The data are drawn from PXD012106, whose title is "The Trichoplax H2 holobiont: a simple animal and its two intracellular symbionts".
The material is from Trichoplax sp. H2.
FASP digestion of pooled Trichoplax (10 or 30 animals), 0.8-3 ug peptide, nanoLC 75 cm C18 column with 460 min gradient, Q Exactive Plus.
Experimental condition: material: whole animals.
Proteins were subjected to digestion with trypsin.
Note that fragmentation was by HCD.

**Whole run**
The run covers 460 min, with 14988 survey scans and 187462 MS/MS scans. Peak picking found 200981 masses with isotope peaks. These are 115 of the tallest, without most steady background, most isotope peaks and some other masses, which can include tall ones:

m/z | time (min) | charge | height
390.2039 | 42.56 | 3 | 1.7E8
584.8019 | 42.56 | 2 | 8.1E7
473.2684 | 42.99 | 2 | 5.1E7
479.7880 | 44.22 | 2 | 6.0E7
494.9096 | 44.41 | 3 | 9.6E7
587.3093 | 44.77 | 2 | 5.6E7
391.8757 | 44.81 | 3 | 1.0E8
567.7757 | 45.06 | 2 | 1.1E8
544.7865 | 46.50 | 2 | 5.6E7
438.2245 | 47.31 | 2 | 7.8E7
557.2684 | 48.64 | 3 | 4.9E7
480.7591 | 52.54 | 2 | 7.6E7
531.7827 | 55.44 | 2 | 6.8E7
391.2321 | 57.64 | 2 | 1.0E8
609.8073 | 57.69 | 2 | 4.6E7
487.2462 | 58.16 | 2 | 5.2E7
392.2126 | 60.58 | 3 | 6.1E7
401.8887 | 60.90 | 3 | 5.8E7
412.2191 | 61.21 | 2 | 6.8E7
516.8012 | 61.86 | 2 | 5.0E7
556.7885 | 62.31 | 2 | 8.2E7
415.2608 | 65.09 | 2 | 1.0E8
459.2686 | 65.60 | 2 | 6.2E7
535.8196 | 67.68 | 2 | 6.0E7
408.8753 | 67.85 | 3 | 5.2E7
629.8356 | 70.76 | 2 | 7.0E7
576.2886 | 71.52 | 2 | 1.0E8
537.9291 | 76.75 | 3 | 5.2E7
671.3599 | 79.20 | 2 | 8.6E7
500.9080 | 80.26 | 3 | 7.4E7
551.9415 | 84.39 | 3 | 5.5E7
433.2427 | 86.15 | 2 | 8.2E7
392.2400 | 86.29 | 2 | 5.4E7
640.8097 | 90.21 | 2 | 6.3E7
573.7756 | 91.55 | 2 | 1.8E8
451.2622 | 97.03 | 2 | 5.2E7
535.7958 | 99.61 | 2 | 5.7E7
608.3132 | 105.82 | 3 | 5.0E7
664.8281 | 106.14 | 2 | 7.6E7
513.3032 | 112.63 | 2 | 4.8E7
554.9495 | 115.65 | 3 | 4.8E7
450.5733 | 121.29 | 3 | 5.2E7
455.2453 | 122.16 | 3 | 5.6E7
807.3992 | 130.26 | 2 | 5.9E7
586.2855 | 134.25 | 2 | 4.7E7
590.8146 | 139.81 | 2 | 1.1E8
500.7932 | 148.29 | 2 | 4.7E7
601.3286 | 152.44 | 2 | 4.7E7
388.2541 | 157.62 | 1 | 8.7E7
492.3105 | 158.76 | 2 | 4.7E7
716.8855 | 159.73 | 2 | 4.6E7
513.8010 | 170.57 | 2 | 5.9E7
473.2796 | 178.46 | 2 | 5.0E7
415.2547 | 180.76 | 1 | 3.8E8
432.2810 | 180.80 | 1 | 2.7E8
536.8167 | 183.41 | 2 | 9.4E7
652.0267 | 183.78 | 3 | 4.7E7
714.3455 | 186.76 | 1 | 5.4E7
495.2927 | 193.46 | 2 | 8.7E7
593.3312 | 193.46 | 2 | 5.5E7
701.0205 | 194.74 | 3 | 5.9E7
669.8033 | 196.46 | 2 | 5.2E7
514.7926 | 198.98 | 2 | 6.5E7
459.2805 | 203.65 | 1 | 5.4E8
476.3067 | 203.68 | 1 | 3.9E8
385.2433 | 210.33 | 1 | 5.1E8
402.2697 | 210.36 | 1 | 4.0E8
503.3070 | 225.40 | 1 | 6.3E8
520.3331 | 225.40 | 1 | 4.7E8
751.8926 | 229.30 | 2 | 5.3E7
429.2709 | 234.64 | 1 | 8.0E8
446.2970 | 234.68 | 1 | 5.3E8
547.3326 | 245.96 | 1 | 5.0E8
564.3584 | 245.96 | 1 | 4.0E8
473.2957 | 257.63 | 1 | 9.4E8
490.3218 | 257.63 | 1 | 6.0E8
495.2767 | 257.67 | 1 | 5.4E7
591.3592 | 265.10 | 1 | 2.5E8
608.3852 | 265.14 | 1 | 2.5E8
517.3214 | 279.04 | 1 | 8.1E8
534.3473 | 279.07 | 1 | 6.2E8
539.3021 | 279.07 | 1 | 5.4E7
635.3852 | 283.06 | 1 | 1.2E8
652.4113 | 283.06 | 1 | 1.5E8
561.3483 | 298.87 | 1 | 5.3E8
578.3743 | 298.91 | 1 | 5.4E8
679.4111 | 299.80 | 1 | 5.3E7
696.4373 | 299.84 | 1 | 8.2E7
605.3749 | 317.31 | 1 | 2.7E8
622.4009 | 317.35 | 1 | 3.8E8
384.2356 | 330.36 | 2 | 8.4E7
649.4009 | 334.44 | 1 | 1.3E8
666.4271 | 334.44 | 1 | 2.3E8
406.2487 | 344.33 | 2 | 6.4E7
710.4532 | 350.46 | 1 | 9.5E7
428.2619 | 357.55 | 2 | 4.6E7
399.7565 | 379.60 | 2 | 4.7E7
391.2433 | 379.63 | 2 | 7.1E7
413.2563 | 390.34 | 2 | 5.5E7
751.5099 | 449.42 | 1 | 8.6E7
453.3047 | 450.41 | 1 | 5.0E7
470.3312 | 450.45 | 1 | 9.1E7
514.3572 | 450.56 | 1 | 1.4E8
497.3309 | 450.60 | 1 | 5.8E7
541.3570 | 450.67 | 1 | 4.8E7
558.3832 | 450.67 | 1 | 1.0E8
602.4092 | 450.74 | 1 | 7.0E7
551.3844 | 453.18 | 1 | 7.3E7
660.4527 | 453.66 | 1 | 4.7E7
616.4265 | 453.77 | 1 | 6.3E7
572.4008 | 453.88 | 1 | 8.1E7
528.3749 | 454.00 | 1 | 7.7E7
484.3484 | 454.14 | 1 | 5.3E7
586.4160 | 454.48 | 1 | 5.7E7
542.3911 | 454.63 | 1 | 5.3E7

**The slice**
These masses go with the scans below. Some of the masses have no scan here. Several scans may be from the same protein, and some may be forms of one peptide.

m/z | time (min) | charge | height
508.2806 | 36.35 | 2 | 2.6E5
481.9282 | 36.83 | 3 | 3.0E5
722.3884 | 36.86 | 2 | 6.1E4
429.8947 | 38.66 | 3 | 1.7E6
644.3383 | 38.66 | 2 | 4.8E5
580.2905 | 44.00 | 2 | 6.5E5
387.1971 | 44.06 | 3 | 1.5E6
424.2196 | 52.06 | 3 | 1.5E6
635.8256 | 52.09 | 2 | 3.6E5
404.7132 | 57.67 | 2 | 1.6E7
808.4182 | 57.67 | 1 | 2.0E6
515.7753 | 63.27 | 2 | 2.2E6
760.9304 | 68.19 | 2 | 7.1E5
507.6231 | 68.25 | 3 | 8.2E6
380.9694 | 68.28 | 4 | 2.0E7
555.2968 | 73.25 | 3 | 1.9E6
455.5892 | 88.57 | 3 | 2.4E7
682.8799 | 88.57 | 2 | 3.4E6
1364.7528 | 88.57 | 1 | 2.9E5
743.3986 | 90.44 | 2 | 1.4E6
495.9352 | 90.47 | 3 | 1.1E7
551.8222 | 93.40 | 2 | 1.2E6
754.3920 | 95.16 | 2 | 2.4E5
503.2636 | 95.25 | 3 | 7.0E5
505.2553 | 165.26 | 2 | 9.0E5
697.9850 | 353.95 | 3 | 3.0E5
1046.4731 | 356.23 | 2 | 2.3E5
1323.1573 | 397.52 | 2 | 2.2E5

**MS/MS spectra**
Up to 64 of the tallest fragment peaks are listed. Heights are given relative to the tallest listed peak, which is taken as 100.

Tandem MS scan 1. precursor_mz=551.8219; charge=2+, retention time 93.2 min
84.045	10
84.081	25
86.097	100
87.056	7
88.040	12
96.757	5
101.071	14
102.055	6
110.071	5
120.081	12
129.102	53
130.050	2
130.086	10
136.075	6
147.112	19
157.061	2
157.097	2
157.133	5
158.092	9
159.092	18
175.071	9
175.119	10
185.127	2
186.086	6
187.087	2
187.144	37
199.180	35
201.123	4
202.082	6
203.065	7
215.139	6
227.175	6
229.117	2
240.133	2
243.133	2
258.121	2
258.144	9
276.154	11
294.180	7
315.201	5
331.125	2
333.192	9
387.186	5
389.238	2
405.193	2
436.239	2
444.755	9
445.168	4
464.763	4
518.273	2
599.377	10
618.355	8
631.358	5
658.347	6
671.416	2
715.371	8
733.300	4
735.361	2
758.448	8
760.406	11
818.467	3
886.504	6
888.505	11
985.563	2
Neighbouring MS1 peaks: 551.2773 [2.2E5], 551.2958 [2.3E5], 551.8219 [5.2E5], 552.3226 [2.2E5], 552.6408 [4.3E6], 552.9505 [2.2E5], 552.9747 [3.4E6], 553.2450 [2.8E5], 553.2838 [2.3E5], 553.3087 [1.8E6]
Peak identities: {"y1 +K": 147.112, "y2 +E": 276.154, "y3 +E": 405.193, "y4 +I": 518.273, "y5 +L": 631.358, "y6 +E": 760.406, "y7 +K": 888.505, "y7²⁺": 444.755, "b2 +TL": 215.139, "y1-H2O": 129.102, "y1-NH3": 130.086, "y2-H2O": 258.144, "y3-H2O": 387.186, "y7-NH3²⁺": 436.239, "a2": 187.144, "imm E-H2O": 84.045, "imm K-NH3": 84.081, "imm L/I": 86.097, "imm E": 102.055}
Top candidate: TLKELIEEK
How sure: 99%
Could also be: -
Likely co-fragmented peptide: IINSNEVQSSIRPAK, charge 3, m/z 552.64; its peaks: b2 227.175, y3 315.201, y6 671.416, y7 758.448, y8 886.504

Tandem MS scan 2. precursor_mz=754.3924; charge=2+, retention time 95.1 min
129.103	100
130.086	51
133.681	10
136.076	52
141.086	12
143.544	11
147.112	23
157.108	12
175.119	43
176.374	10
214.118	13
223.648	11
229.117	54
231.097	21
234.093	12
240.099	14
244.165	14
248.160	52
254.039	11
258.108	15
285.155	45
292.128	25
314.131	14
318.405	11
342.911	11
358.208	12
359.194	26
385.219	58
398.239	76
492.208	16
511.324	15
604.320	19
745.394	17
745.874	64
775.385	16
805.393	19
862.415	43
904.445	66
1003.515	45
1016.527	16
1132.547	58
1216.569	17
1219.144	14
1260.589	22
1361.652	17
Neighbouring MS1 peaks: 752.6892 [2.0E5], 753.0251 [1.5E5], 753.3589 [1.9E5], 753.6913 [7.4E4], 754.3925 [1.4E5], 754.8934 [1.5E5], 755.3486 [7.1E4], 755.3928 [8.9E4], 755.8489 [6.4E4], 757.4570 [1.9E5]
Peak identities: {"y1 +K": 147.112, "y2 +T": 248.160, "y5 +VEQ": 604.320, "b3 +RLD": 385.219, "b7": 904.445, "b8 +V": 1003.515, "b9 +E": 1132.547, "b10 +Q": 1260.589, "b11 +T": 1361.652, "y1-H2O": 129.103, "y1-NH3": 130.086, "y3-H2O": 358.208, "y3-NH3": 359.194, "precursor-H2O²⁺": 745.394, "precursor-NH3²⁺": 745.874, "internal-LD": 229.117, "internal-EQ-H2O": 240.099, "internal-EQ": 258.108, "internal-YQ": 292.128, "imm Y": 136.076}
Top candidate: RLDYQVEVEQTK
How sure: 99%
Could also be: -

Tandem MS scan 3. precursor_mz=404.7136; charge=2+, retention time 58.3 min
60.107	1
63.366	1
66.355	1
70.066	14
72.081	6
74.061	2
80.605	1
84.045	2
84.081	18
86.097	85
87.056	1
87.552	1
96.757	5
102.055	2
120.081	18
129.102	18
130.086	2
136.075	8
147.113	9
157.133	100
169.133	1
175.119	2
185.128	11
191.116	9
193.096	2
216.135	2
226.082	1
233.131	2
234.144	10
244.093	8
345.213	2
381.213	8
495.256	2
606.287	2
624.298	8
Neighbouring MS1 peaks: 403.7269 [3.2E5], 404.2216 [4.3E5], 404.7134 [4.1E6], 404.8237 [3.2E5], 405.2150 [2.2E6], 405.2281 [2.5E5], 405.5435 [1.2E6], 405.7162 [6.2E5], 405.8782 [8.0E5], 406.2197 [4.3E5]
Peak identities: {"y1 +K": 147.113, "y2 +S": 234.144, "y3 +F": 381.213, "y4 +N": 495.256, "y5 +E": 624.298, "b2 +AI": 185.128, "y1-H2O": 129.102, "y1-NH3": 130.086, "y2-H2O": 216.135, "y5-H2O": 606.287, "a2": 157.133, "internal-EN-H2O": 226.082, "internal-EN": 244.093, "imm E-H2O": 84.045, "imm K-NH3": 84.081, "imm L/I": 86.097, "imm N": 87.056, "imm E": 102.055, "imm F": 120.081}
Top candidate: AIENFSK
How sure: 99%
Could also be: -

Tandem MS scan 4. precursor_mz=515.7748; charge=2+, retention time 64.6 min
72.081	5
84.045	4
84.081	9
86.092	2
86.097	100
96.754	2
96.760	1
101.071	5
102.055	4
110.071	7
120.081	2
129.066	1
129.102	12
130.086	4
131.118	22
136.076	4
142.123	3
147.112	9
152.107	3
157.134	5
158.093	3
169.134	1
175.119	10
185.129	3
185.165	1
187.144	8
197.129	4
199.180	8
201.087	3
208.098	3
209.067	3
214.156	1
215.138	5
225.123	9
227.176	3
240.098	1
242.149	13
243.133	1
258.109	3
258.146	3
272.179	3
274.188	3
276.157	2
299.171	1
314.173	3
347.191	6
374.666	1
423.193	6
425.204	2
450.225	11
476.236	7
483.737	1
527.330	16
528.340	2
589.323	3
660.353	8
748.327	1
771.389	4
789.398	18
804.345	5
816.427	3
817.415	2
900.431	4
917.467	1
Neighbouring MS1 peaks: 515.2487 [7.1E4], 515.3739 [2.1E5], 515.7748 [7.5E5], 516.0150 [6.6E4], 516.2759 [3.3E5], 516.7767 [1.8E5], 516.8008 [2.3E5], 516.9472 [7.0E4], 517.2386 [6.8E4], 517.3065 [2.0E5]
Peak identities: {"y1 +K": 147.112, "y2 +E": 276.157, "y3 +A": 347.191, "y4 +E": 476.236, "y5 +I": 589.323, "y6 +A": 660.353, "y7 +E": 789.398, "y8 +Q": 917.467, "b2 +LQ": 242.149, "y1-H2O": 129.102, "y1-NH3": 130.086, "y2-H2O": 258.146, "y7-H2O": 771.389, "y8-NH3": 900.431, "y8-H2O²⁺": 450.225, "b2-NH3": 225.123, "b4-NH3": 425.204, "a2": 214.156, "internal-AI-CO": 157.134, "internal-AI": 185.129, "internal-EA": 201.087, "internal-IE-CO": 215.138, "internal-QE-H2O": 240.098, "internal-IE": 243.133, "internal-QE": 258.109, "internal-EAI": 314.173, "imm E-H2O": 84.045, "imm K-NH3": 84.081, "imm L/I": 86.097, "imm Q": 101.071, "imm E": 102.055}
Top candidate: LQEAIEAEK
How sure: 99%
Could also be: -

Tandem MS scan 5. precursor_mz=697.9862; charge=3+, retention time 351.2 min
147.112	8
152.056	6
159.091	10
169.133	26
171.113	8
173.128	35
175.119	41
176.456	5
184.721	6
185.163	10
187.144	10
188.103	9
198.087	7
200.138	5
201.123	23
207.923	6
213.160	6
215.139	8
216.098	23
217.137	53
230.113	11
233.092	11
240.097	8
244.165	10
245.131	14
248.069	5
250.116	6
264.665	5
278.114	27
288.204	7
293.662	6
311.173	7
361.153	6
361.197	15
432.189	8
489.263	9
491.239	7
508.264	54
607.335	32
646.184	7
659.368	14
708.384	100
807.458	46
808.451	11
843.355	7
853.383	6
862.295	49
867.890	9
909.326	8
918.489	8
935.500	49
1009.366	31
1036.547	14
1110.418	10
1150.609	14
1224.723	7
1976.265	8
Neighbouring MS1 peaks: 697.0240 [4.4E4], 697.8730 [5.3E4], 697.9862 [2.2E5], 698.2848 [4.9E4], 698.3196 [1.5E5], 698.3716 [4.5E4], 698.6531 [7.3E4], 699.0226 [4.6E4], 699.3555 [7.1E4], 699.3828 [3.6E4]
Peak identities: {"y1 +R": 175.119, "y2 +W": 361.197, "y3 +F": 508.264, "y4 +V": 607.335, "y5 +T": 708.384, "y6 +V": 807.458, "y7 +Q": 935.500, "y8 +T": 1036.547, "b2 +YN": 278.114, "b8": 909.326, "y3-NH3": 491.239, "y7-NH3": 918.489, "b3-H2O": 361.153, "b4-H2O": 432.189, "a2": 250.116, "internal-VT-CO": 173.128, "internal-NT-CO": 188.103, "internal-NT-H2O": 198.087, "internal-VT": 201.123, "internal-NT": 216.098, "internal-TQ": 230.113, "imm W": 159.091}
Top candidate: YNTADDDNFTQVTVFWR
How sure: 99%
Could also be: -

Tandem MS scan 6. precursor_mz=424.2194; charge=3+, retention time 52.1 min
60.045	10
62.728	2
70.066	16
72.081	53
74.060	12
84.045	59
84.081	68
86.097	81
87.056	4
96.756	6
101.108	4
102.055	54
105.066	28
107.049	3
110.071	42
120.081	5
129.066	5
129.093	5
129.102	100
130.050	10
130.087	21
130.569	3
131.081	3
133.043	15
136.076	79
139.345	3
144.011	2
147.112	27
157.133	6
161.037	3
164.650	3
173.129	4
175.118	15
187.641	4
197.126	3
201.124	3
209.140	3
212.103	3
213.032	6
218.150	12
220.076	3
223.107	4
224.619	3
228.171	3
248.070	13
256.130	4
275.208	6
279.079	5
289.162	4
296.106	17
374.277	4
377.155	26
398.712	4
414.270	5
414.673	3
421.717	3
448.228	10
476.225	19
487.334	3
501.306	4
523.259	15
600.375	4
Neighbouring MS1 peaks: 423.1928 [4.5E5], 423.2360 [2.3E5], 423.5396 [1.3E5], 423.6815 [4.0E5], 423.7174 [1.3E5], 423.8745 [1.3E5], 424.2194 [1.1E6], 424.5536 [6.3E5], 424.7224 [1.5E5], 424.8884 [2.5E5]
Peak identities: {"y1 +K": 147.112, "y1²⁺": 74.060, "y2 +K": 275.208, "y3 +V": 374.277, "y3²⁺": 187.641, "b3 +(pyro)-QQH": 377.155, "b4 +V": 476.225, "y1-H2O": 129.102, "y1-NH3": 130.087, "a1": 84.045, "a2": 212.103, "a4": 448.228, "imm V": 72.081, "imm K-NH3": 84.081, "imm K": 101.108, "imm E": 102.055, "imm H": 110.071, "imm Y": 136.076}
Top candidate: (pyro)-QQHVYEEVKK
How sure: 75%
Could also be: something else - 25%

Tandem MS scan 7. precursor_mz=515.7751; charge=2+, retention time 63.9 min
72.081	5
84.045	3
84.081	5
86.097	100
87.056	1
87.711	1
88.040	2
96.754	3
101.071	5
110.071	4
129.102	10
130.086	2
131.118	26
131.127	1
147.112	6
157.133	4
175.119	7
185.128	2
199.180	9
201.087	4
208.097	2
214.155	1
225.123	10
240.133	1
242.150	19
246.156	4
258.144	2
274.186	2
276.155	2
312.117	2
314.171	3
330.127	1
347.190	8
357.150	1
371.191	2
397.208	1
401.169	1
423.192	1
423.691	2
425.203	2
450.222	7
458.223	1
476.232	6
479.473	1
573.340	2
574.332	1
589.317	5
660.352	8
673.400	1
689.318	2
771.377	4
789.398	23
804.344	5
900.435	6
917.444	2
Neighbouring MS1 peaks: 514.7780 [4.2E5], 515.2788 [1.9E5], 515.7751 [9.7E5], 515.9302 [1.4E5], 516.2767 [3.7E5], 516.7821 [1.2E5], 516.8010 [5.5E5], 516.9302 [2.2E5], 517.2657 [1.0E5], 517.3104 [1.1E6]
Same precursor as scan 4. Shared peaks include scan 4's b2, y1, y2, y3, y4, y5, y6 and y7.
Peak identities: {"y1 +K": 147.112, "y2 +E": 276.155, "y3 +A": 347.190, "y4 +E": 476.232, "y5 +I": 589.317, "y6 +A": 660.352, "y7 +E": 789.398, "y8 +Q": 917.444, "b2 +LQ": 242.150, "b3 +E": 371.191, "y1-H2O": 129.102, "y1-NH3": 130.086, "y2-H2O": 258.144, "y4-H2O": 458.223, "y7-H2O": 771.377, "y8-NH3": 900.435, "y8-H2O²⁺": 450.222, "b2-NH3": 225.123, "b4-NH3": 425.203, "a2": 214.155, "internal-AI-CO": 157.133, "internal-AI": 185.128, "internal-EA": 201.087, "internal-EAE-H2O": 312.117, "internal-EAI": 314.171, "internal-EAE": 330.127, "imm E-H2O": 84.045, "imm K-NH3": 84.081, "imm L/I": 86.097, "imm Q": 101.071}
Top candidate: LQEAIEAEK
How sure: 99%
Could also be: -

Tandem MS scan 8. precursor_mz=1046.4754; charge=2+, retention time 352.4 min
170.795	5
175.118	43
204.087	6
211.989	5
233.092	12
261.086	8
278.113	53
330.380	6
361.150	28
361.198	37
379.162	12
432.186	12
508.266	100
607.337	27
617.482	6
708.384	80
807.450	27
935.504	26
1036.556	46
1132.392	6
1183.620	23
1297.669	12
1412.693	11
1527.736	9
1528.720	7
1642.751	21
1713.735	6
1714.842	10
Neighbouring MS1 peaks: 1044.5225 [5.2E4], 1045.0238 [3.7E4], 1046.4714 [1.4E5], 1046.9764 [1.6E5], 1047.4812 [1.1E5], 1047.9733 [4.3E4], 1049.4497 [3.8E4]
Same neutral mass as scan 5, in a different charge state. The peaks in common include scan 5's y1, y2, y3, y4, y5, y6, y7 and y8.
Peak identities: {"y1 +R": 175.118, "y2 +W": 361.198, "y3 +F": 508.266, "y4 +V": 607.337, "y5 +T": 708.384, "y6 +V": 807.450, "y7 +Q": 935.504, "y8 +T": 1036.556, "y9 +F": 1183.620, "y10 +N": 1297.669, "y11 +D": 1412.693, "y12 +D": 1527.736, "y13 +D": 1642.751, "b2 +YN": 278.113, "b3 +T": 379.162, "b2-NH3": 261.086, "b3-H2O": 361.150, "b4-H2O": 432.186, "b15-H2O": 1713.735}
Top candidate: YNTADDDNFTQVTVFWR
How sure: 99%
Could also be: -

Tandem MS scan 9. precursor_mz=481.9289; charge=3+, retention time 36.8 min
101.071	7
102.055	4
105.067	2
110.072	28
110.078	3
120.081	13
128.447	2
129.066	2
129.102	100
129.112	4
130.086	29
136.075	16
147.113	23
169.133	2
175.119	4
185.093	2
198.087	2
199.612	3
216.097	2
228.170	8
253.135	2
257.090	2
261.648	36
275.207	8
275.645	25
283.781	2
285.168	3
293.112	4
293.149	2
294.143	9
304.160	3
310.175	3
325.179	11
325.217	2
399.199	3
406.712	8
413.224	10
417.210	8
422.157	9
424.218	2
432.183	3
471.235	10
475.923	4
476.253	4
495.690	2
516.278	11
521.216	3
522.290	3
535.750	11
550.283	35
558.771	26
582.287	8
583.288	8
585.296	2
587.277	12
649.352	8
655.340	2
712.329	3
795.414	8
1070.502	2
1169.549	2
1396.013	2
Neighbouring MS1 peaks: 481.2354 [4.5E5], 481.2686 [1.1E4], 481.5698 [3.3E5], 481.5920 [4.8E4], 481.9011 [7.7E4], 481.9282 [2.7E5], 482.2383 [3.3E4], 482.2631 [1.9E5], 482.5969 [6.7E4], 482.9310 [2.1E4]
Peak identities: {"y1 +K": 147.113, "y2 +K": 275.207, "y6": 795.414, "y8²⁺ +HV": 516.278, "b2 +RQ": 285.168, "b3 +Q": 413.224, "b4 +H": 550.283, "b4²⁺": 275.645, "b5 +V": 649.352, "b5²⁺": 325.179, "b6²⁺ +Y": 406.712, "b7²⁺ +E": 471.235, "b8 +E": 1070.502, "b8²⁺": 535.750, "b9²⁺ +V": 585.296, "y1-H2O": 129.102, "y1-NH3": 130.086, "a1": 129.112, "a4": 522.290, "precursor-H2O³⁺": 475.923, "precursor-NH3³⁺": 476.253, "internal-VK": 228.170, "internal-YE": 293.112, "internal-YEE": 422.157, "imm Q": 101.071, "imm E": 102.055, "imm H": 110.072, "imm Y": 136.075}
Top candidate: RQQHVYEEVKK
How sure: 99%
Could also be: -

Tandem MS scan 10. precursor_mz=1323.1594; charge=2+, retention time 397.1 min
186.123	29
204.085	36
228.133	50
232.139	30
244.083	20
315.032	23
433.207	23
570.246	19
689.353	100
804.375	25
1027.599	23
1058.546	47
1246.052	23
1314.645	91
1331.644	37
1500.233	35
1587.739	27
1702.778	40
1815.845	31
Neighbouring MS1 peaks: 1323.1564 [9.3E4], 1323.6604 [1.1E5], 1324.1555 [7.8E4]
Peak identities: {"y2 +GR": 232.139, "y6": 689.353, "y7 +D": 804.375, "y12": 1331.644, "y14 +QQ": 1587.739, "y15 +D": 1702.778, "y16 +L": 1815.845, "b10": 1058.546, "b12 +QQ": 1314.645, "internal-GK": 186.123, "internal-LN": 228.133}
Top candidate: VGKPTAEFLDQQGDEILDTLNEGR
How sure: 90%
Could also be: -

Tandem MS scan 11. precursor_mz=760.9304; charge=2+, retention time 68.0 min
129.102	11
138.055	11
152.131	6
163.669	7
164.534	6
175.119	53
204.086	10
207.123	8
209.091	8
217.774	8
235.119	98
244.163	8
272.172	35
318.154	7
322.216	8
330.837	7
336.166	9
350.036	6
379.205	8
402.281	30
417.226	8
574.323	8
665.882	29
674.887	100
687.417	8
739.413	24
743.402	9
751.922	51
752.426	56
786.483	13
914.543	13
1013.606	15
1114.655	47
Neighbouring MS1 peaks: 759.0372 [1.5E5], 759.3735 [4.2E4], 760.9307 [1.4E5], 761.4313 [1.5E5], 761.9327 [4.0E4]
Peak identities: {"y1 +R": 175.119, "y3 +VK": 402.281, "y5 +GD": 574.323, "y6 +I": 687.417, "y7 +V": 786.483, "y8 +Q": 914.543, "y9 +V": 1013.606, "y10 +T": 1114.655, "y12²⁺ +PH": 674.887, "y12-H2O²⁺": 665.882, "precursor-H2O²⁺": 751.922, "internal-PH-CO": 207.123, "internal-PH": 235.119, "internal-TPH-H2O": 318.154, "internal-TPH": 336.166, "precursor-H2O²⁺ iso1": 752.426}
Top candidate: ATPHTVQVIGDVKR
How sure: 99%
Could also be: -

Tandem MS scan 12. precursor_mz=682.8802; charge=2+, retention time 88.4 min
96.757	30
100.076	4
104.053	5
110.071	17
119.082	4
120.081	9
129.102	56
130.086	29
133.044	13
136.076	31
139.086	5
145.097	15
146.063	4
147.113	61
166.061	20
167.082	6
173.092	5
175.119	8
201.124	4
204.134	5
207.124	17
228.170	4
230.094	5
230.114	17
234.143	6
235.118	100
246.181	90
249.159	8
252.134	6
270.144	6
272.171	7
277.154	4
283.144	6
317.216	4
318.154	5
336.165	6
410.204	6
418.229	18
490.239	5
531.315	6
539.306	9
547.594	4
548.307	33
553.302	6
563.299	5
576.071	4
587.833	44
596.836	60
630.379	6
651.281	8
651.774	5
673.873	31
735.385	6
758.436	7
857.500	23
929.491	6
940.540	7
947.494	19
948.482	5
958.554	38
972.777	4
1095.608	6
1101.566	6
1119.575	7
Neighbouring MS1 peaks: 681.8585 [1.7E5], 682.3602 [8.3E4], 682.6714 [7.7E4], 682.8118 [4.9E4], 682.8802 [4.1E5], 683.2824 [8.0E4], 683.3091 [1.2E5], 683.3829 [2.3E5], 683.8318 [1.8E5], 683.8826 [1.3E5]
Against scan 11, the neutral mass is about 156.10 Da lighter. Moved by the same mass: scan 11's y3 to 246.181 (y2 here), y5 to 418.229 (y4 here), y6 to 531.315 (y5 here), y7 to 630.379 (y6 here), y8 to 758.436 (y7 here).
Peak identities: {"y1 +K": 147.113, "y2 +V": 246.181, "y4 +GD": 418.229, "y5 +I": 531.315, "y6 +V": 630.379, "y7 +Q": 758.436, "y8 +V": 857.500, "y9 +T": 958.554, "y10 +H": 1095.608, "y10²⁺": 548.307, "y11²⁺ +P": 596.836, "b2 +AT": 173.092, "b3 +P": 270.144, "b7": 735.385, "b11": 1119.575, "y1-H2O": 129.102, "y1-NH3": 130.086, "y2-H2O": 228.170, "y9-H2O": 940.540, "y10-H2O²⁺": 539.306, "y11-H2O²⁺": 587.833, "b3-H2O": 252.134, "b5-H2O": 490.239, "b11-H2O": 1101.566, "a2": 145.097, "precursor-H2O²⁺": 673.873, "internal-TV": 201.124, "internal-PH-CO": 207.124, "internal-PH": 235.118, "internal-TPH-H2O": 318.154, "internal-TPH": 336.165, "imm H": 110.071}
Top candidate: ATPHTVQVIGDVK
How sure: 99%
Could also be: -

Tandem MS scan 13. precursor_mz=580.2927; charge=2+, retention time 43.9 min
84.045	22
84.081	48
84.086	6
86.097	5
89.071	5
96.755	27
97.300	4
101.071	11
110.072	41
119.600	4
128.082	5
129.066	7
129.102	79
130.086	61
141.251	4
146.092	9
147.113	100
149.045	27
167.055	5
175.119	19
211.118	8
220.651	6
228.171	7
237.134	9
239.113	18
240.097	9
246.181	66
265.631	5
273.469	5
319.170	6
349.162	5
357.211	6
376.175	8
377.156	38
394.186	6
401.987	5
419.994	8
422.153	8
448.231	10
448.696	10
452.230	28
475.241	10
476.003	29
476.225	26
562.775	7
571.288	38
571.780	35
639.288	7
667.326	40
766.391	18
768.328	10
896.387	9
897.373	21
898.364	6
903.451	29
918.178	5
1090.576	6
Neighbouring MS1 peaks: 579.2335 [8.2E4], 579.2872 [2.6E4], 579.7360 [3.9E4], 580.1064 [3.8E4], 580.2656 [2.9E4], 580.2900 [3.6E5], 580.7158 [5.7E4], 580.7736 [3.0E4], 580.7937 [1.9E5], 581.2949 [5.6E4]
Peak identities: {"y1 +K": 147.113, "y2 +V": 246.181, "y5 +YEE": 667.326, "y6 +V": 766.391, "y7 +H": 903.451, "y7²⁺": 452.230, "b3 +QQH": 394.186, "y1-H2O": 129.102, "y1-NH3": 130.086, "y2-H2O": 228.171, "y3-H2O": 357.211, "b2-H2O": 239.113, "b2-NH3": 240.097, "b3-H2O": 376.175, "b3-NH3": 377.156, "b4-H2O": 475.241, "b4-NH3": 476.225, "b5-NH3": 639.288, "b6-NH3": 768.328, "b7-H2O": 896.387, "b7-NH3": 897.373, "b7-H2O²⁺": 448.696, "a1": 101.071, "precursor-H2O²⁺": 571.288, "precursor-NH3²⁺": 571.780, "internal-HV": 237.134, "internal-YEE": 422.153, "imm E-H2O": 84.045, "imm K-NH3": 84.081, "imm H": 110.072}
Top candidate: QQHVYEEVK
How sure: 90%
Could also be: -

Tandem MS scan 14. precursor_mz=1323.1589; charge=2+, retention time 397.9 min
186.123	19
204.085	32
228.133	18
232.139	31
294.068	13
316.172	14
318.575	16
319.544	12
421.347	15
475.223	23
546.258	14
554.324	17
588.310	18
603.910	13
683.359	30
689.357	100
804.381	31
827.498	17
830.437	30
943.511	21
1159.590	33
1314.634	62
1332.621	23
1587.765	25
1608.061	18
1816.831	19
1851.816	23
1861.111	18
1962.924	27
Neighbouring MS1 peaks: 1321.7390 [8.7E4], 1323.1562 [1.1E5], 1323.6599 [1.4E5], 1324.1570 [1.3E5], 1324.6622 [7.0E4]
The same precursor as scan 10. Shared peaks include scan 10's y2, y6, y7 and y14.
Peak identities: {"y2 +GR": 232.139, "y4 +NE": 475.223, "y5 +L": 588.310, "y6 +T": 689.357, "y7 +D": 804.381, "y10 +EIL": 1159.590, "y14": 1587.765, "y17 +FLD": 1962.924, "b6": 554.324, "b7 +E": 683.359, "b8 +F": 830.437, "b9 +L": 943.511, "precursor-NH3²⁺": 1314.634, "internal-GK": 186.123, "internal-LN": 228.133}
Top candidate: VGKPTAEFLDQQGDEILDTLNEGR
How sure: 90%
Could also be: -

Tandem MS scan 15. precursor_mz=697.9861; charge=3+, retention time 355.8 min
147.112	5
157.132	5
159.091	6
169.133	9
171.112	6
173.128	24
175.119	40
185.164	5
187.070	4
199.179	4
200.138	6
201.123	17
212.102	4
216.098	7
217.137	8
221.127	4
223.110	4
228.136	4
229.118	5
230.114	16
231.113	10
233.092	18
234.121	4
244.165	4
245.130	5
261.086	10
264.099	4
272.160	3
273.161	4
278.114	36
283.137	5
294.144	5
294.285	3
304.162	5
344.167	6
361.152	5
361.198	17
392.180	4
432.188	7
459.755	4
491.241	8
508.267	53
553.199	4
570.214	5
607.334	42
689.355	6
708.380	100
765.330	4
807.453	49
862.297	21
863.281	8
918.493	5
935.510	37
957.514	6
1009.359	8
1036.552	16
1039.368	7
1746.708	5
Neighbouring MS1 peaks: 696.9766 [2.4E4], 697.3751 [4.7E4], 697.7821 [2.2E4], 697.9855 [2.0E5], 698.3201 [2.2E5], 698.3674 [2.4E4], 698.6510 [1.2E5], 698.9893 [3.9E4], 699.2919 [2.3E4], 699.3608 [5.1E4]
Same neutral mass as scan 8, at another charge, but 3 min later. The peaks in common include that scan's y1, y2, y3, y4, y5, y6, y7 and y8.
Peak identities: {"y1 +R": 175.119, "y2 +W": 361.198, "y3 +F": 508.267, "y4 +V": 607.334, "y5 +T": 708.380, "y6 +V": 807.453, "y7 +Q": 935.510, "y8 +T": 1036.552, "b2 +YN": 278.114, "y3-NH3": 491.241, "b2-NH3": 261.086, "b3-H2O": 361.152, "b4-H2O": 432.188, "b9-NH3": 1039.368, "internal-VT-CO": 173.128, "internal-AD": 187.070, "internal-QV-CO": 200.138, "internal-VT": 201.123, "internal-TQ-H2O": 212.102, "internal-NT": 216.098, "internal-QV": 228.136, "internal-TQ": 230.114, "imm W": 159.091}
Top candidate: YNTADDDNFTQVTVFWR
How sure: 99%
Could also be: -

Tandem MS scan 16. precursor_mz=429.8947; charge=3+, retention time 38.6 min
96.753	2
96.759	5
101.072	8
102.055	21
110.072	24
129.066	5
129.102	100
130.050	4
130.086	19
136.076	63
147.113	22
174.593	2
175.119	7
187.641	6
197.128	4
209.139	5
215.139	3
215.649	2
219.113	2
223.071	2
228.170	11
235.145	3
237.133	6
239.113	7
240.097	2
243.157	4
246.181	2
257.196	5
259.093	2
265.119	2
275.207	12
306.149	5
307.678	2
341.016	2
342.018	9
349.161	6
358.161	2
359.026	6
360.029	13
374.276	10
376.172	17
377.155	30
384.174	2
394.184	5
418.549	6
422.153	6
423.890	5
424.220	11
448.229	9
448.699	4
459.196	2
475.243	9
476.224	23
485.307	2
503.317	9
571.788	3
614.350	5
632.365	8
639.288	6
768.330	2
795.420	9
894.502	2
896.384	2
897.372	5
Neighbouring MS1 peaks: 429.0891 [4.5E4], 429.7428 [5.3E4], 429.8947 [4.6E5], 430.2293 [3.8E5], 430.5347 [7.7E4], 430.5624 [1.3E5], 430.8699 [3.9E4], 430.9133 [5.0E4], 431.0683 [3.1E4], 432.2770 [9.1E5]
Relative to scan 13, the neutral mass is about 128.09 Da heavier. Recurring here: scan 13's b3 and y1. Moved by the same mass: scan 13's y2 to 374.276 (y3 here), y5 to 795.420 (y6 here), y6 to 894.502 (y7 here).
Peak identities: {"y1 +K": 147.113, "y2 +K": 275.207, "y3 +V": 374.276, "y3²⁺": 187.641, "y4 +E": 503.317, "y5 +E": 632.365, "y6 +Y": 795.420, "y7 +V": 894.502, "b3 +QQH": 394.184, "y1-H2O": 129.102, "y1-NH3": 130.086, "y2-H2O": 257.196, "y4-H2O": 485.307, "y4-H2O²⁺": 243.157, "y5-H2O": 614.350, "y5-H2O²⁺": 307.678, "y9-NH3²⁺": 571.788, "b2-H2O": 239.113, "b2-NH3": 240.097, "b3-H2O": 376.172, "b3-NH3": 377.155, "b4-H2O": 475.243, "b4-NH3": 476.224, "b5-NH3": 639.288, "b6-NH3": 768.330, "b6-H2O²⁺": 384.174, "b7-H2O": 896.384, "b7-NH3": 897.372, "b7-H2O²⁺": 448.699, "a1": 101.072, "precursor-H2O³⁺": 423.890, "precursor-NH3³⁺": 424.220, "internal-HV-CO": 209.139, "internal-VK": 228.170, "internal-HV": 237.133, "internal-EE": 259.093, "internal-EEV": 358.161, "internal-YEE": 422.153, "imm E": 102.055, "imm H": 110.072, "imm Y": 136.076}
Top candidate: QQHVYEEVKK
How sure: 99%
Could also be: -

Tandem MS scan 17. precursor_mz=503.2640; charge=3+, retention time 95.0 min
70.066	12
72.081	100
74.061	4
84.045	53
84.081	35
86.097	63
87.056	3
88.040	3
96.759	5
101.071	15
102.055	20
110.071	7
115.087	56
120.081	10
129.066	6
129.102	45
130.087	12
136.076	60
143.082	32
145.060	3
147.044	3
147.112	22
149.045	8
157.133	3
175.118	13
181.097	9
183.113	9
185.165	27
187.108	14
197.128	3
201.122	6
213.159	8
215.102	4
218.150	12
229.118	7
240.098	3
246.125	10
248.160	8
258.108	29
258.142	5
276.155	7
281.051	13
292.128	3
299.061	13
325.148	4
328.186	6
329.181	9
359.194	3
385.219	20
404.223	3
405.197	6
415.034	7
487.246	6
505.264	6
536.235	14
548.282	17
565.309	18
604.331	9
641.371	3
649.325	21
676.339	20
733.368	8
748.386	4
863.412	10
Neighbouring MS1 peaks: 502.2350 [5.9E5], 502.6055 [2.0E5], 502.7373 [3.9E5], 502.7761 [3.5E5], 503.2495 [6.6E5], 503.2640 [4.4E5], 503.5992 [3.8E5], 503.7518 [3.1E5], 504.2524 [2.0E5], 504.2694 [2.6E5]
The same neutral mass as scan 2, in a different charge state and at about the same time. Shared peaks include that scan's b3, y1, y2 and y5.
Peak identities: {"y1 +K": 147.112, "y1²⁺": 74.061, "y2 +T": 248.160, "y4 +EQ": 505.264, "y5 +V": 604.331, "y6 +E": 733.368, "b3 +RLD": 385.219, "b4 +Y": 548.282, "b5 +Q": 676.339, "y1-H2O": 129.102, "y1-NH3": 130.087, "y3-NH3": 359.194, "y4-H2O": 487.246, "internal-VEV": 328.186, "imm V": 72.081, "imm E-H2O": 84.045, "imm K-NH3": 84.081, "imm L/I": 86.097, "imm D": 88.040, "imm Q": 101.071, "imm E": 102.055, "imm Y": 136.076}
Top candidate: RLDYQVEVEQTK
How sure: 99%
Could also be: -
Likely co-fragmented peptide: AADVLMEEK, charge 2, m/z 503.25; its peaks: b2 143.082, b3 258.108, y2 276.155, y3 405.197, y4 536.235, y5 649.325, y6 748.386, y7 863.412

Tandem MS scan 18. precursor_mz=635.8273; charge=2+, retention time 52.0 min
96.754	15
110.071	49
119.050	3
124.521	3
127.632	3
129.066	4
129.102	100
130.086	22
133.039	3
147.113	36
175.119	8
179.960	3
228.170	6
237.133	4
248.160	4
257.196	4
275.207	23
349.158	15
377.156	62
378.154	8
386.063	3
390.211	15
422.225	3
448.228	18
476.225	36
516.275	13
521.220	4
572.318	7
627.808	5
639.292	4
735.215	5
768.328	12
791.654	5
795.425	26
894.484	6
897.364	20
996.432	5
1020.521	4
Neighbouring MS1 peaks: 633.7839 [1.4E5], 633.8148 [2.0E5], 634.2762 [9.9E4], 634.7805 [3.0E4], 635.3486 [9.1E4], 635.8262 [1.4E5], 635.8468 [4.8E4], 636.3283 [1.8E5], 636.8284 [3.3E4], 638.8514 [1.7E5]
Against scan 16, this peptide measures about 17.02 Da lighter. Shared peaks include scan 16's y1, y2, y6 and y7. Moved by the same mass: scan 16's b3 to 377.156.
Peak identities: {"y1 +K": 147.113, "y2 +K": 275.207, "y6": 795.425, "y7 +V": 894.484, "y8²⁺ +H": 516.275, "b3 +(pyro)-QQH": 377.156, "b4 +V": 476.225, "b5 +Y": 639.292, "b6 +E": 768.328, "b7 +E": 897.364, "b8 +V": 996.432, "y1-H2O": 129.102, "y1-NH3": 130.086, "y2-H2O": 257.196, "a3": 349.158, "a4": 448.228, "internal-VK": 228.170, "internal-HV": 237.133, "internal-VYEE": 521.220, "imm H": 110.071}
Top candidate: (pyro)-QQHVYEEVKK
How sure: 99%
Could also be: -

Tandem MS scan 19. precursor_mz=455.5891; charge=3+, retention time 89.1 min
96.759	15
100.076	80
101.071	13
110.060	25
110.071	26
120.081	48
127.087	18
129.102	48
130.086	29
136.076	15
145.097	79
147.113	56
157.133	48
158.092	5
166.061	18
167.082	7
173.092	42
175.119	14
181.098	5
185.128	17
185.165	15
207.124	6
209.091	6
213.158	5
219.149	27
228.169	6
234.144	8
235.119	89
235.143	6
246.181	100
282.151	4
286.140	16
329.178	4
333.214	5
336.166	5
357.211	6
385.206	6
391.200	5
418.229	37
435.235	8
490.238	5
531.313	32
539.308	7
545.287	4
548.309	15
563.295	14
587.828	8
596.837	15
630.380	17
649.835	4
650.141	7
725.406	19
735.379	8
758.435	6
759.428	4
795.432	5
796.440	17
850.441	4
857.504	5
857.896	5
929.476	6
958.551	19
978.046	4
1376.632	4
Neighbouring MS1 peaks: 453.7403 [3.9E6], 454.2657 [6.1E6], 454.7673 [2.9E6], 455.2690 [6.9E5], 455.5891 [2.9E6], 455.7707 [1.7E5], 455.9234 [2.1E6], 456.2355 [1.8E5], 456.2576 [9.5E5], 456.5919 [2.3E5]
The same neutral mass as scan 12, in a different charge state. Recurring here: that scan's y4, y5, y6, y7, y8, y9, y10²⁺ and y11²⁺.
Peak identities: {"y1 +K": 147.113, "y2 +V": 246.181, "y4 +GD": 418.229, "y5 +I": 531.313, "y6 +V": 630.380, "y7 +Q": 758.435, "y8 +V": 857.504, "y9 +T": 958.551, "y10²⁺ +H": 548.309, "y11²⁺ +P": 596.837, "b2 +AT": 173.092, "b7": 735.379, "y1-H2O": 129.102, "y1-NH3": 130.086, "y2-H2O": 228.169, "y10-H2O²⁺": 539.308, "y11-H2O²⁺": 587.828, "b5-H2O": 490.238, "a2": 145.097, "internal-VI-CO": 185.165, "internal-PH-CO": 207.124, "internal-VI": 213.158, "internal-PH": 235.119, "internal-IGD": 286.140, "internal-TPH": 336.166, "internal-VIGD": 385.206, "internal-PHTV": 435.235, "internal-PHTVQ": 563.295, "imm Q": 101.071, "imm H": 110.071}
Top candidate: ATPHTVQVIGDVK
How sure: 99%
Could also be: -

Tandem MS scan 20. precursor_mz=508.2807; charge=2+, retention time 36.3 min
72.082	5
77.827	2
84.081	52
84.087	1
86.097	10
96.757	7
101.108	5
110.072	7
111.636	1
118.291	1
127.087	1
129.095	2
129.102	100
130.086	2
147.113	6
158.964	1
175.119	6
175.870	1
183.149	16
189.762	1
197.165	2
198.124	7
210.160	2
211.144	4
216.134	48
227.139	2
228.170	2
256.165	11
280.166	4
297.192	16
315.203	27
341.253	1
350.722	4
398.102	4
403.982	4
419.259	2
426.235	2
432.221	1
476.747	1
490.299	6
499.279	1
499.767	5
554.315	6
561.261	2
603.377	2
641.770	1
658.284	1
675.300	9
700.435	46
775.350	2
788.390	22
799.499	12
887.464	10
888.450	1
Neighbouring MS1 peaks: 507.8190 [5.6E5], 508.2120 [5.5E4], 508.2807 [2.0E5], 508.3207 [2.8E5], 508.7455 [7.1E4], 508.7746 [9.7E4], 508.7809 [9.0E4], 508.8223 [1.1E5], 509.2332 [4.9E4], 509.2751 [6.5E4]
Peak identities: {"y1 +R": 175.119, "y3 +QE": 432.221, "y4 +E": 561.261, "y5 +N": 675.300, "y6 +L": 788.390, "y7 +V": 887.464, "b2 +KV": 228.170, "b3 +L": 341.253, "y5-NH3": 658.284, "b2-H2O": 210.160, "b2-NH3": 211.144, "a1": 101.108, "precursor-H2O²⁺": 499.279, "precursor-NH3²⁺": 499.767, "imm V": 72.082, "imm K-NH3": 84.081, "imm L/I": 86.097}
Top candidate: KVLNEQER
How sure: 99%
Could also be: -

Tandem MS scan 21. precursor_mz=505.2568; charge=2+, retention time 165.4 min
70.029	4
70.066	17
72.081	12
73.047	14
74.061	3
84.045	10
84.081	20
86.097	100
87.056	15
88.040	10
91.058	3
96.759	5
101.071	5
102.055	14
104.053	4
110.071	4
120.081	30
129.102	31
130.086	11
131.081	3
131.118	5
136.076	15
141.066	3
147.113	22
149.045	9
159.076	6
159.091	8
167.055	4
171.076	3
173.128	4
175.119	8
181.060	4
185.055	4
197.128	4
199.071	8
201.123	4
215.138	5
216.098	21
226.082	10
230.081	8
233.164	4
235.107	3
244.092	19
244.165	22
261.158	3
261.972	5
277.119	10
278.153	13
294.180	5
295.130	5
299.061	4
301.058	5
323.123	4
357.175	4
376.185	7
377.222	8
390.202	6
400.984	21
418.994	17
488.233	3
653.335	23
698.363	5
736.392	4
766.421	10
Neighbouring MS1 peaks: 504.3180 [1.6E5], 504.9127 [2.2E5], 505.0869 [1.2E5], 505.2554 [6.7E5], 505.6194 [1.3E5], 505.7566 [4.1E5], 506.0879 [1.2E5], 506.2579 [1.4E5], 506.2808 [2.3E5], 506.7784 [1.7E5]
Peak identities: {"y1 +K": 147.113, "y2 +M": 278.153, "y3 +V": 377.222, "y5 +FE": 653.335, "y6 +I": 766.421, "b2 +NE": 244.092, "b3 +I": 357.175, "y1-H2O": 129.102, "y1-NH3": 130.086, "b2-H2O": 226.082, "a1": 87.056, "a2": 216.098, "internal-IF-CO": 233.164, "internal-IF": 261.158, "internal-FE": 277.119, "internal-FEV": 376.185, "internal-EIF": 390.202, "imm V": 72.081, "imm E-H2O": 84.045, "imm K-NH3": 84.081, "imm L/I": 86.097, "imm E": 102.055, "imm M": 104.053, "imm F": 120.081}
Top candidate: NEIFEVMK
How sure: 98%
Could also be: -

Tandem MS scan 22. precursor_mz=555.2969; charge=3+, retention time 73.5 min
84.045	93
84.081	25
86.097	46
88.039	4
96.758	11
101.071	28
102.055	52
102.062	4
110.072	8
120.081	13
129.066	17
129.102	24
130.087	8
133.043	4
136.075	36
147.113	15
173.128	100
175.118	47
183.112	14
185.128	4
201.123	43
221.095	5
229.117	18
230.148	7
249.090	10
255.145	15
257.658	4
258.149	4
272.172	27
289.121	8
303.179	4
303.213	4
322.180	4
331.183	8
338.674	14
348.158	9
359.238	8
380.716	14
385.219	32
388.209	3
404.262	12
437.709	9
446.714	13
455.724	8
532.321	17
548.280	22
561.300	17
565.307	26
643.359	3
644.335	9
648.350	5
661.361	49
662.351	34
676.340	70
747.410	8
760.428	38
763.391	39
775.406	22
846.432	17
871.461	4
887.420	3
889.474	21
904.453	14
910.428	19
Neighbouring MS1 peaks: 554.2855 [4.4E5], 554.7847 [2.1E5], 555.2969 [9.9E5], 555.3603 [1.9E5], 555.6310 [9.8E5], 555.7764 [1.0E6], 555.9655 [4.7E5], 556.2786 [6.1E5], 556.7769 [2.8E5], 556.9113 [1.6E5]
Relative to scan 2, the neutral mass is about 156.10 Da heavier. The peaks in common include scan 2's b3 and b7. Moved by the same mass: that scan's y1 to 303.213 (y2 here), y2 to 404.262 (y3 here), y5 to 760.428 (y6 here).
Peak identities: {"y1 +R": 175.118, "y2 +K": 303.213, "y3 +T": 404.262, "y4 +Q": 532.321, "y5 +E": 661.361, "y5²⁺": 331.183, "y6 +V": 760.428, "y6²⁺": 380.716, "y7 +E": 889.474, "b3 +RLD": 385.219, "b4 +Y": 548.280, "b5 +Q": 676.340, "b5²⁺": 338.674, "b6 +V": 775.406, "b6²⁺": 388.209, "b7 +E": 904.453, "y4-H2O²⁺": 257.658, "y4-NH3²⁺": 258.149, "y5-H2O": 643.359, "y5-NH3": 644.335, "y5-H2O²⁺": 322.180, "y7-H2O": 871.461, "b7-NH3": 887.420, "a6": 747.410, "imm E-H2O": 84.045, "imm K-NH3": 84.081, "imm L/I": 86.097, "imm D": 88.039, "imm Q": 101.071, "imm E": 102.055, "imm Y": 136.075}
Top candidate: RLDYQVEVEQTKR
How sure: 99%
Could also be: -
Likely co-fragmented peptide: SIM(ox)TTSDIAR, charge 2, m/z 555.78; its peaks: b2 201.123, b3 348.158, y3 359.238, y5 561.300, y7 763.391, y8 910.428

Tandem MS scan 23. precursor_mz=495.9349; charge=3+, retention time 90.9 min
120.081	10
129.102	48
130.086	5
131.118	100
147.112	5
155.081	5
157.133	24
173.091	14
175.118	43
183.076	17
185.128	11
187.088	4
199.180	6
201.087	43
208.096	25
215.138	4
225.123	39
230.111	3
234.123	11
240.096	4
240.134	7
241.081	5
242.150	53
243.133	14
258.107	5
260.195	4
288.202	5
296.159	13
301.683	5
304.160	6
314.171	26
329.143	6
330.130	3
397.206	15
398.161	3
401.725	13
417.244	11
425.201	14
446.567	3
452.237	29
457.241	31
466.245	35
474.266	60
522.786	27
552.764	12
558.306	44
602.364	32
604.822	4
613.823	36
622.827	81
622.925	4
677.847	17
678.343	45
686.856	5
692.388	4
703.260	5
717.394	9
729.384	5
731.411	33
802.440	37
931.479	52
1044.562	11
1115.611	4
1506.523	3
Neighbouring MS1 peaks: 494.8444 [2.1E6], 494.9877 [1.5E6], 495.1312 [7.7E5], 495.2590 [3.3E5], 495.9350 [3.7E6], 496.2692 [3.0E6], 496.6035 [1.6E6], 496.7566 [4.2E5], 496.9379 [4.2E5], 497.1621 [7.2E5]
Compared with scan 7, the neutral mass is about 455.25 Da heavier. The peaks in common include scan 7's b2. Shifted by that mass: scan 7's y1 to 602.364 (y5 here), y2 to 731.411 (y6 here), y3 to 802.440 (y7 here), y4 to 931.479 (y8 here), y5 to 1044.562 (y9 here).
Peak identities: {"y1 +R": 175.118, "y2 +E": 304.160, "y3 +I": 417.244, "y4 +G": 474.266, "y5 +K": 602.364, "y5²⁺": 301.683, "y6 +E": 731.411, "y7 +A": 802.440, "y7²⁺": 401.725, "y8 +E": 931.479, "y8²⁺": 466.245, "y9 +I": 1044.562, "y9²⁺": 522.786, "y10 +A": 1115.611, "y10²⁺": 558.306, "y11²⁺ +E": 622.827, "y12²⁺ +Q": 686.856, "b2 +LQ": 242.150, "y4-NH3": 457.241, "y11-H2O²⁺": 613.823, "y12-H2O²⁺": 677.847, "y12-NH3²⁺": 678.343, "b2-NH3": 225.123, "b4-NH3": 425.201, "internal-AI-CO": 157.133, "internal-EA-CO": 173.091, "internal-EA-H2O": 183.076, "internal-AI": 185.128, "internal-EA": 201.087, "internal-IE-CO": 215.138, "internal-QE-CO": 230.111, "internal-QE-H2O": 240.096, "internal-IE": 243.133, "internal-QE": 258.107, "internal-EAI-H2O": 296.159, "internal-EAI": 314.171, "internal-QEA": 329.143, "internal-EAE": 330.130}
Top candidate: LQEAIEAEKGIER
How sure: 99%
Could also be: -

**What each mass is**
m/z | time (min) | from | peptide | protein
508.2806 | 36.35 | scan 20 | KVLNEQER | Catalase (B3SC13)
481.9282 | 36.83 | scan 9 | RQQHVYEEVKK | ATP synthase subunit b (B3RRP7)
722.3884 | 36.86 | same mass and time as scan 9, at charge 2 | RQQHVYEEVKK | ATP synthase subunit b (B3RRP7)
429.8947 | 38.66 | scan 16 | QQHVYEEVKK | ATP synthase subunit b (B3RRP7)
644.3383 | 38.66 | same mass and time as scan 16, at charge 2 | QQHVYEEVKK | ATP synthase subunit b (B3RRP7)
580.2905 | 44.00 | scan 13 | QQHVYEEVK | ATP synthase subunit b (B3RRP7)
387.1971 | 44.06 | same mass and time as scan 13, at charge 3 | QQHVYEEVK | ATP synthase subunit b (B3RRP7)
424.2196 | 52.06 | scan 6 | (pyro)-QQHVYEEVKK (uncertain) | ATP synthase subunit b (B3RRP7), if the peptide is right
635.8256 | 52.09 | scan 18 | (pyro)-QQHVYEEVKK | ATP synthase subunit b (B3RRP7)
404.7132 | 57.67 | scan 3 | AIENFSK | Catalase (B3SC13)
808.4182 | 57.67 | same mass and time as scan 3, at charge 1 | AIENFSK | Catalase (B3SC13)
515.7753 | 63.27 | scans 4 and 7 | LQEAIEAEK | ATP synthase subunit b (B3RRP7)
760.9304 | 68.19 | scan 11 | ATPHTVQVIGDVKR | Catalase (B3SC13)
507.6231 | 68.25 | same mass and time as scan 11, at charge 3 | ATPHTVQVIGDVKR | Catalase (B3SC13)
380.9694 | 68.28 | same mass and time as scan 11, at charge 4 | ATPHTVQVIGDVKR | Catalase (B3SC13)
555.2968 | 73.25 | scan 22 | RLDYQVEVEQTKR | ATP synthase subunit b (B3RRP7)
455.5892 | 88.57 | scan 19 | ATPHTVQVIGDVK | Catalase (B3SC13)
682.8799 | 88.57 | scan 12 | ATPHTVQVIGDVK | Catalase (B3SC13)
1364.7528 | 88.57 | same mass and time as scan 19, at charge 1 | ATPHTVQVIGDVK | Catalase (B3SC13)
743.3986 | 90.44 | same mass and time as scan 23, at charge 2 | LQEAIEAEKGIER | ATP synthase subunit b (B3RRP7)
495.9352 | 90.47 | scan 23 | LQEAIEAEKGIER | ATP synthase subunit b (B3RRP7)
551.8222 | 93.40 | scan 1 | TLKELIEEK | ATP synthase subunit b (B3RRP7)
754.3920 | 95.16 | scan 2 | RLDYQVEVEQTK | ATP synthase subunit b (B3RRP7)
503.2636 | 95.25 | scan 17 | RLDYQVEVEQTK | ATP synthase subunit b (B3RRP7)
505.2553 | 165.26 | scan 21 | NEIFEVMK | ATP synthase subunit b (B3RRP7)
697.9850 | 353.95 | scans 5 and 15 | YNTADDDNFTQVTVFWR | Catalase (B3SC13)
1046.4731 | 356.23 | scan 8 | YNTADDDNFTQVTVFWR | Catalase (B3SC13)
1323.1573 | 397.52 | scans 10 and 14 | VGKPTAEFLDQQGDEILDTLNEGR | ATP synthase subunit b (B3RRP7)

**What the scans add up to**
- Scans 1, 2, 4, 7, 9, 10, 13, 14, 16, 17, 18, 21, 22 and 23: 10 peptides of ATP synthase subunit b (TRIADDRAFT_63741, B3RRP7, Trichoplax adhaerens). These scans cover residues 58-66, 112-135, 142-154, 160-167 and 181-204 of its 248 residues. Scan 6 may belong here too.
- Scans 3, 5, 8, 11, 12, 15, 19 and 20: 5 peptides of Catalase (TRIADDRAFT_63434, B3SC13, Trichoplax adhaerens). These scans cover residues 417-455 and 477-483 of its 506 residues.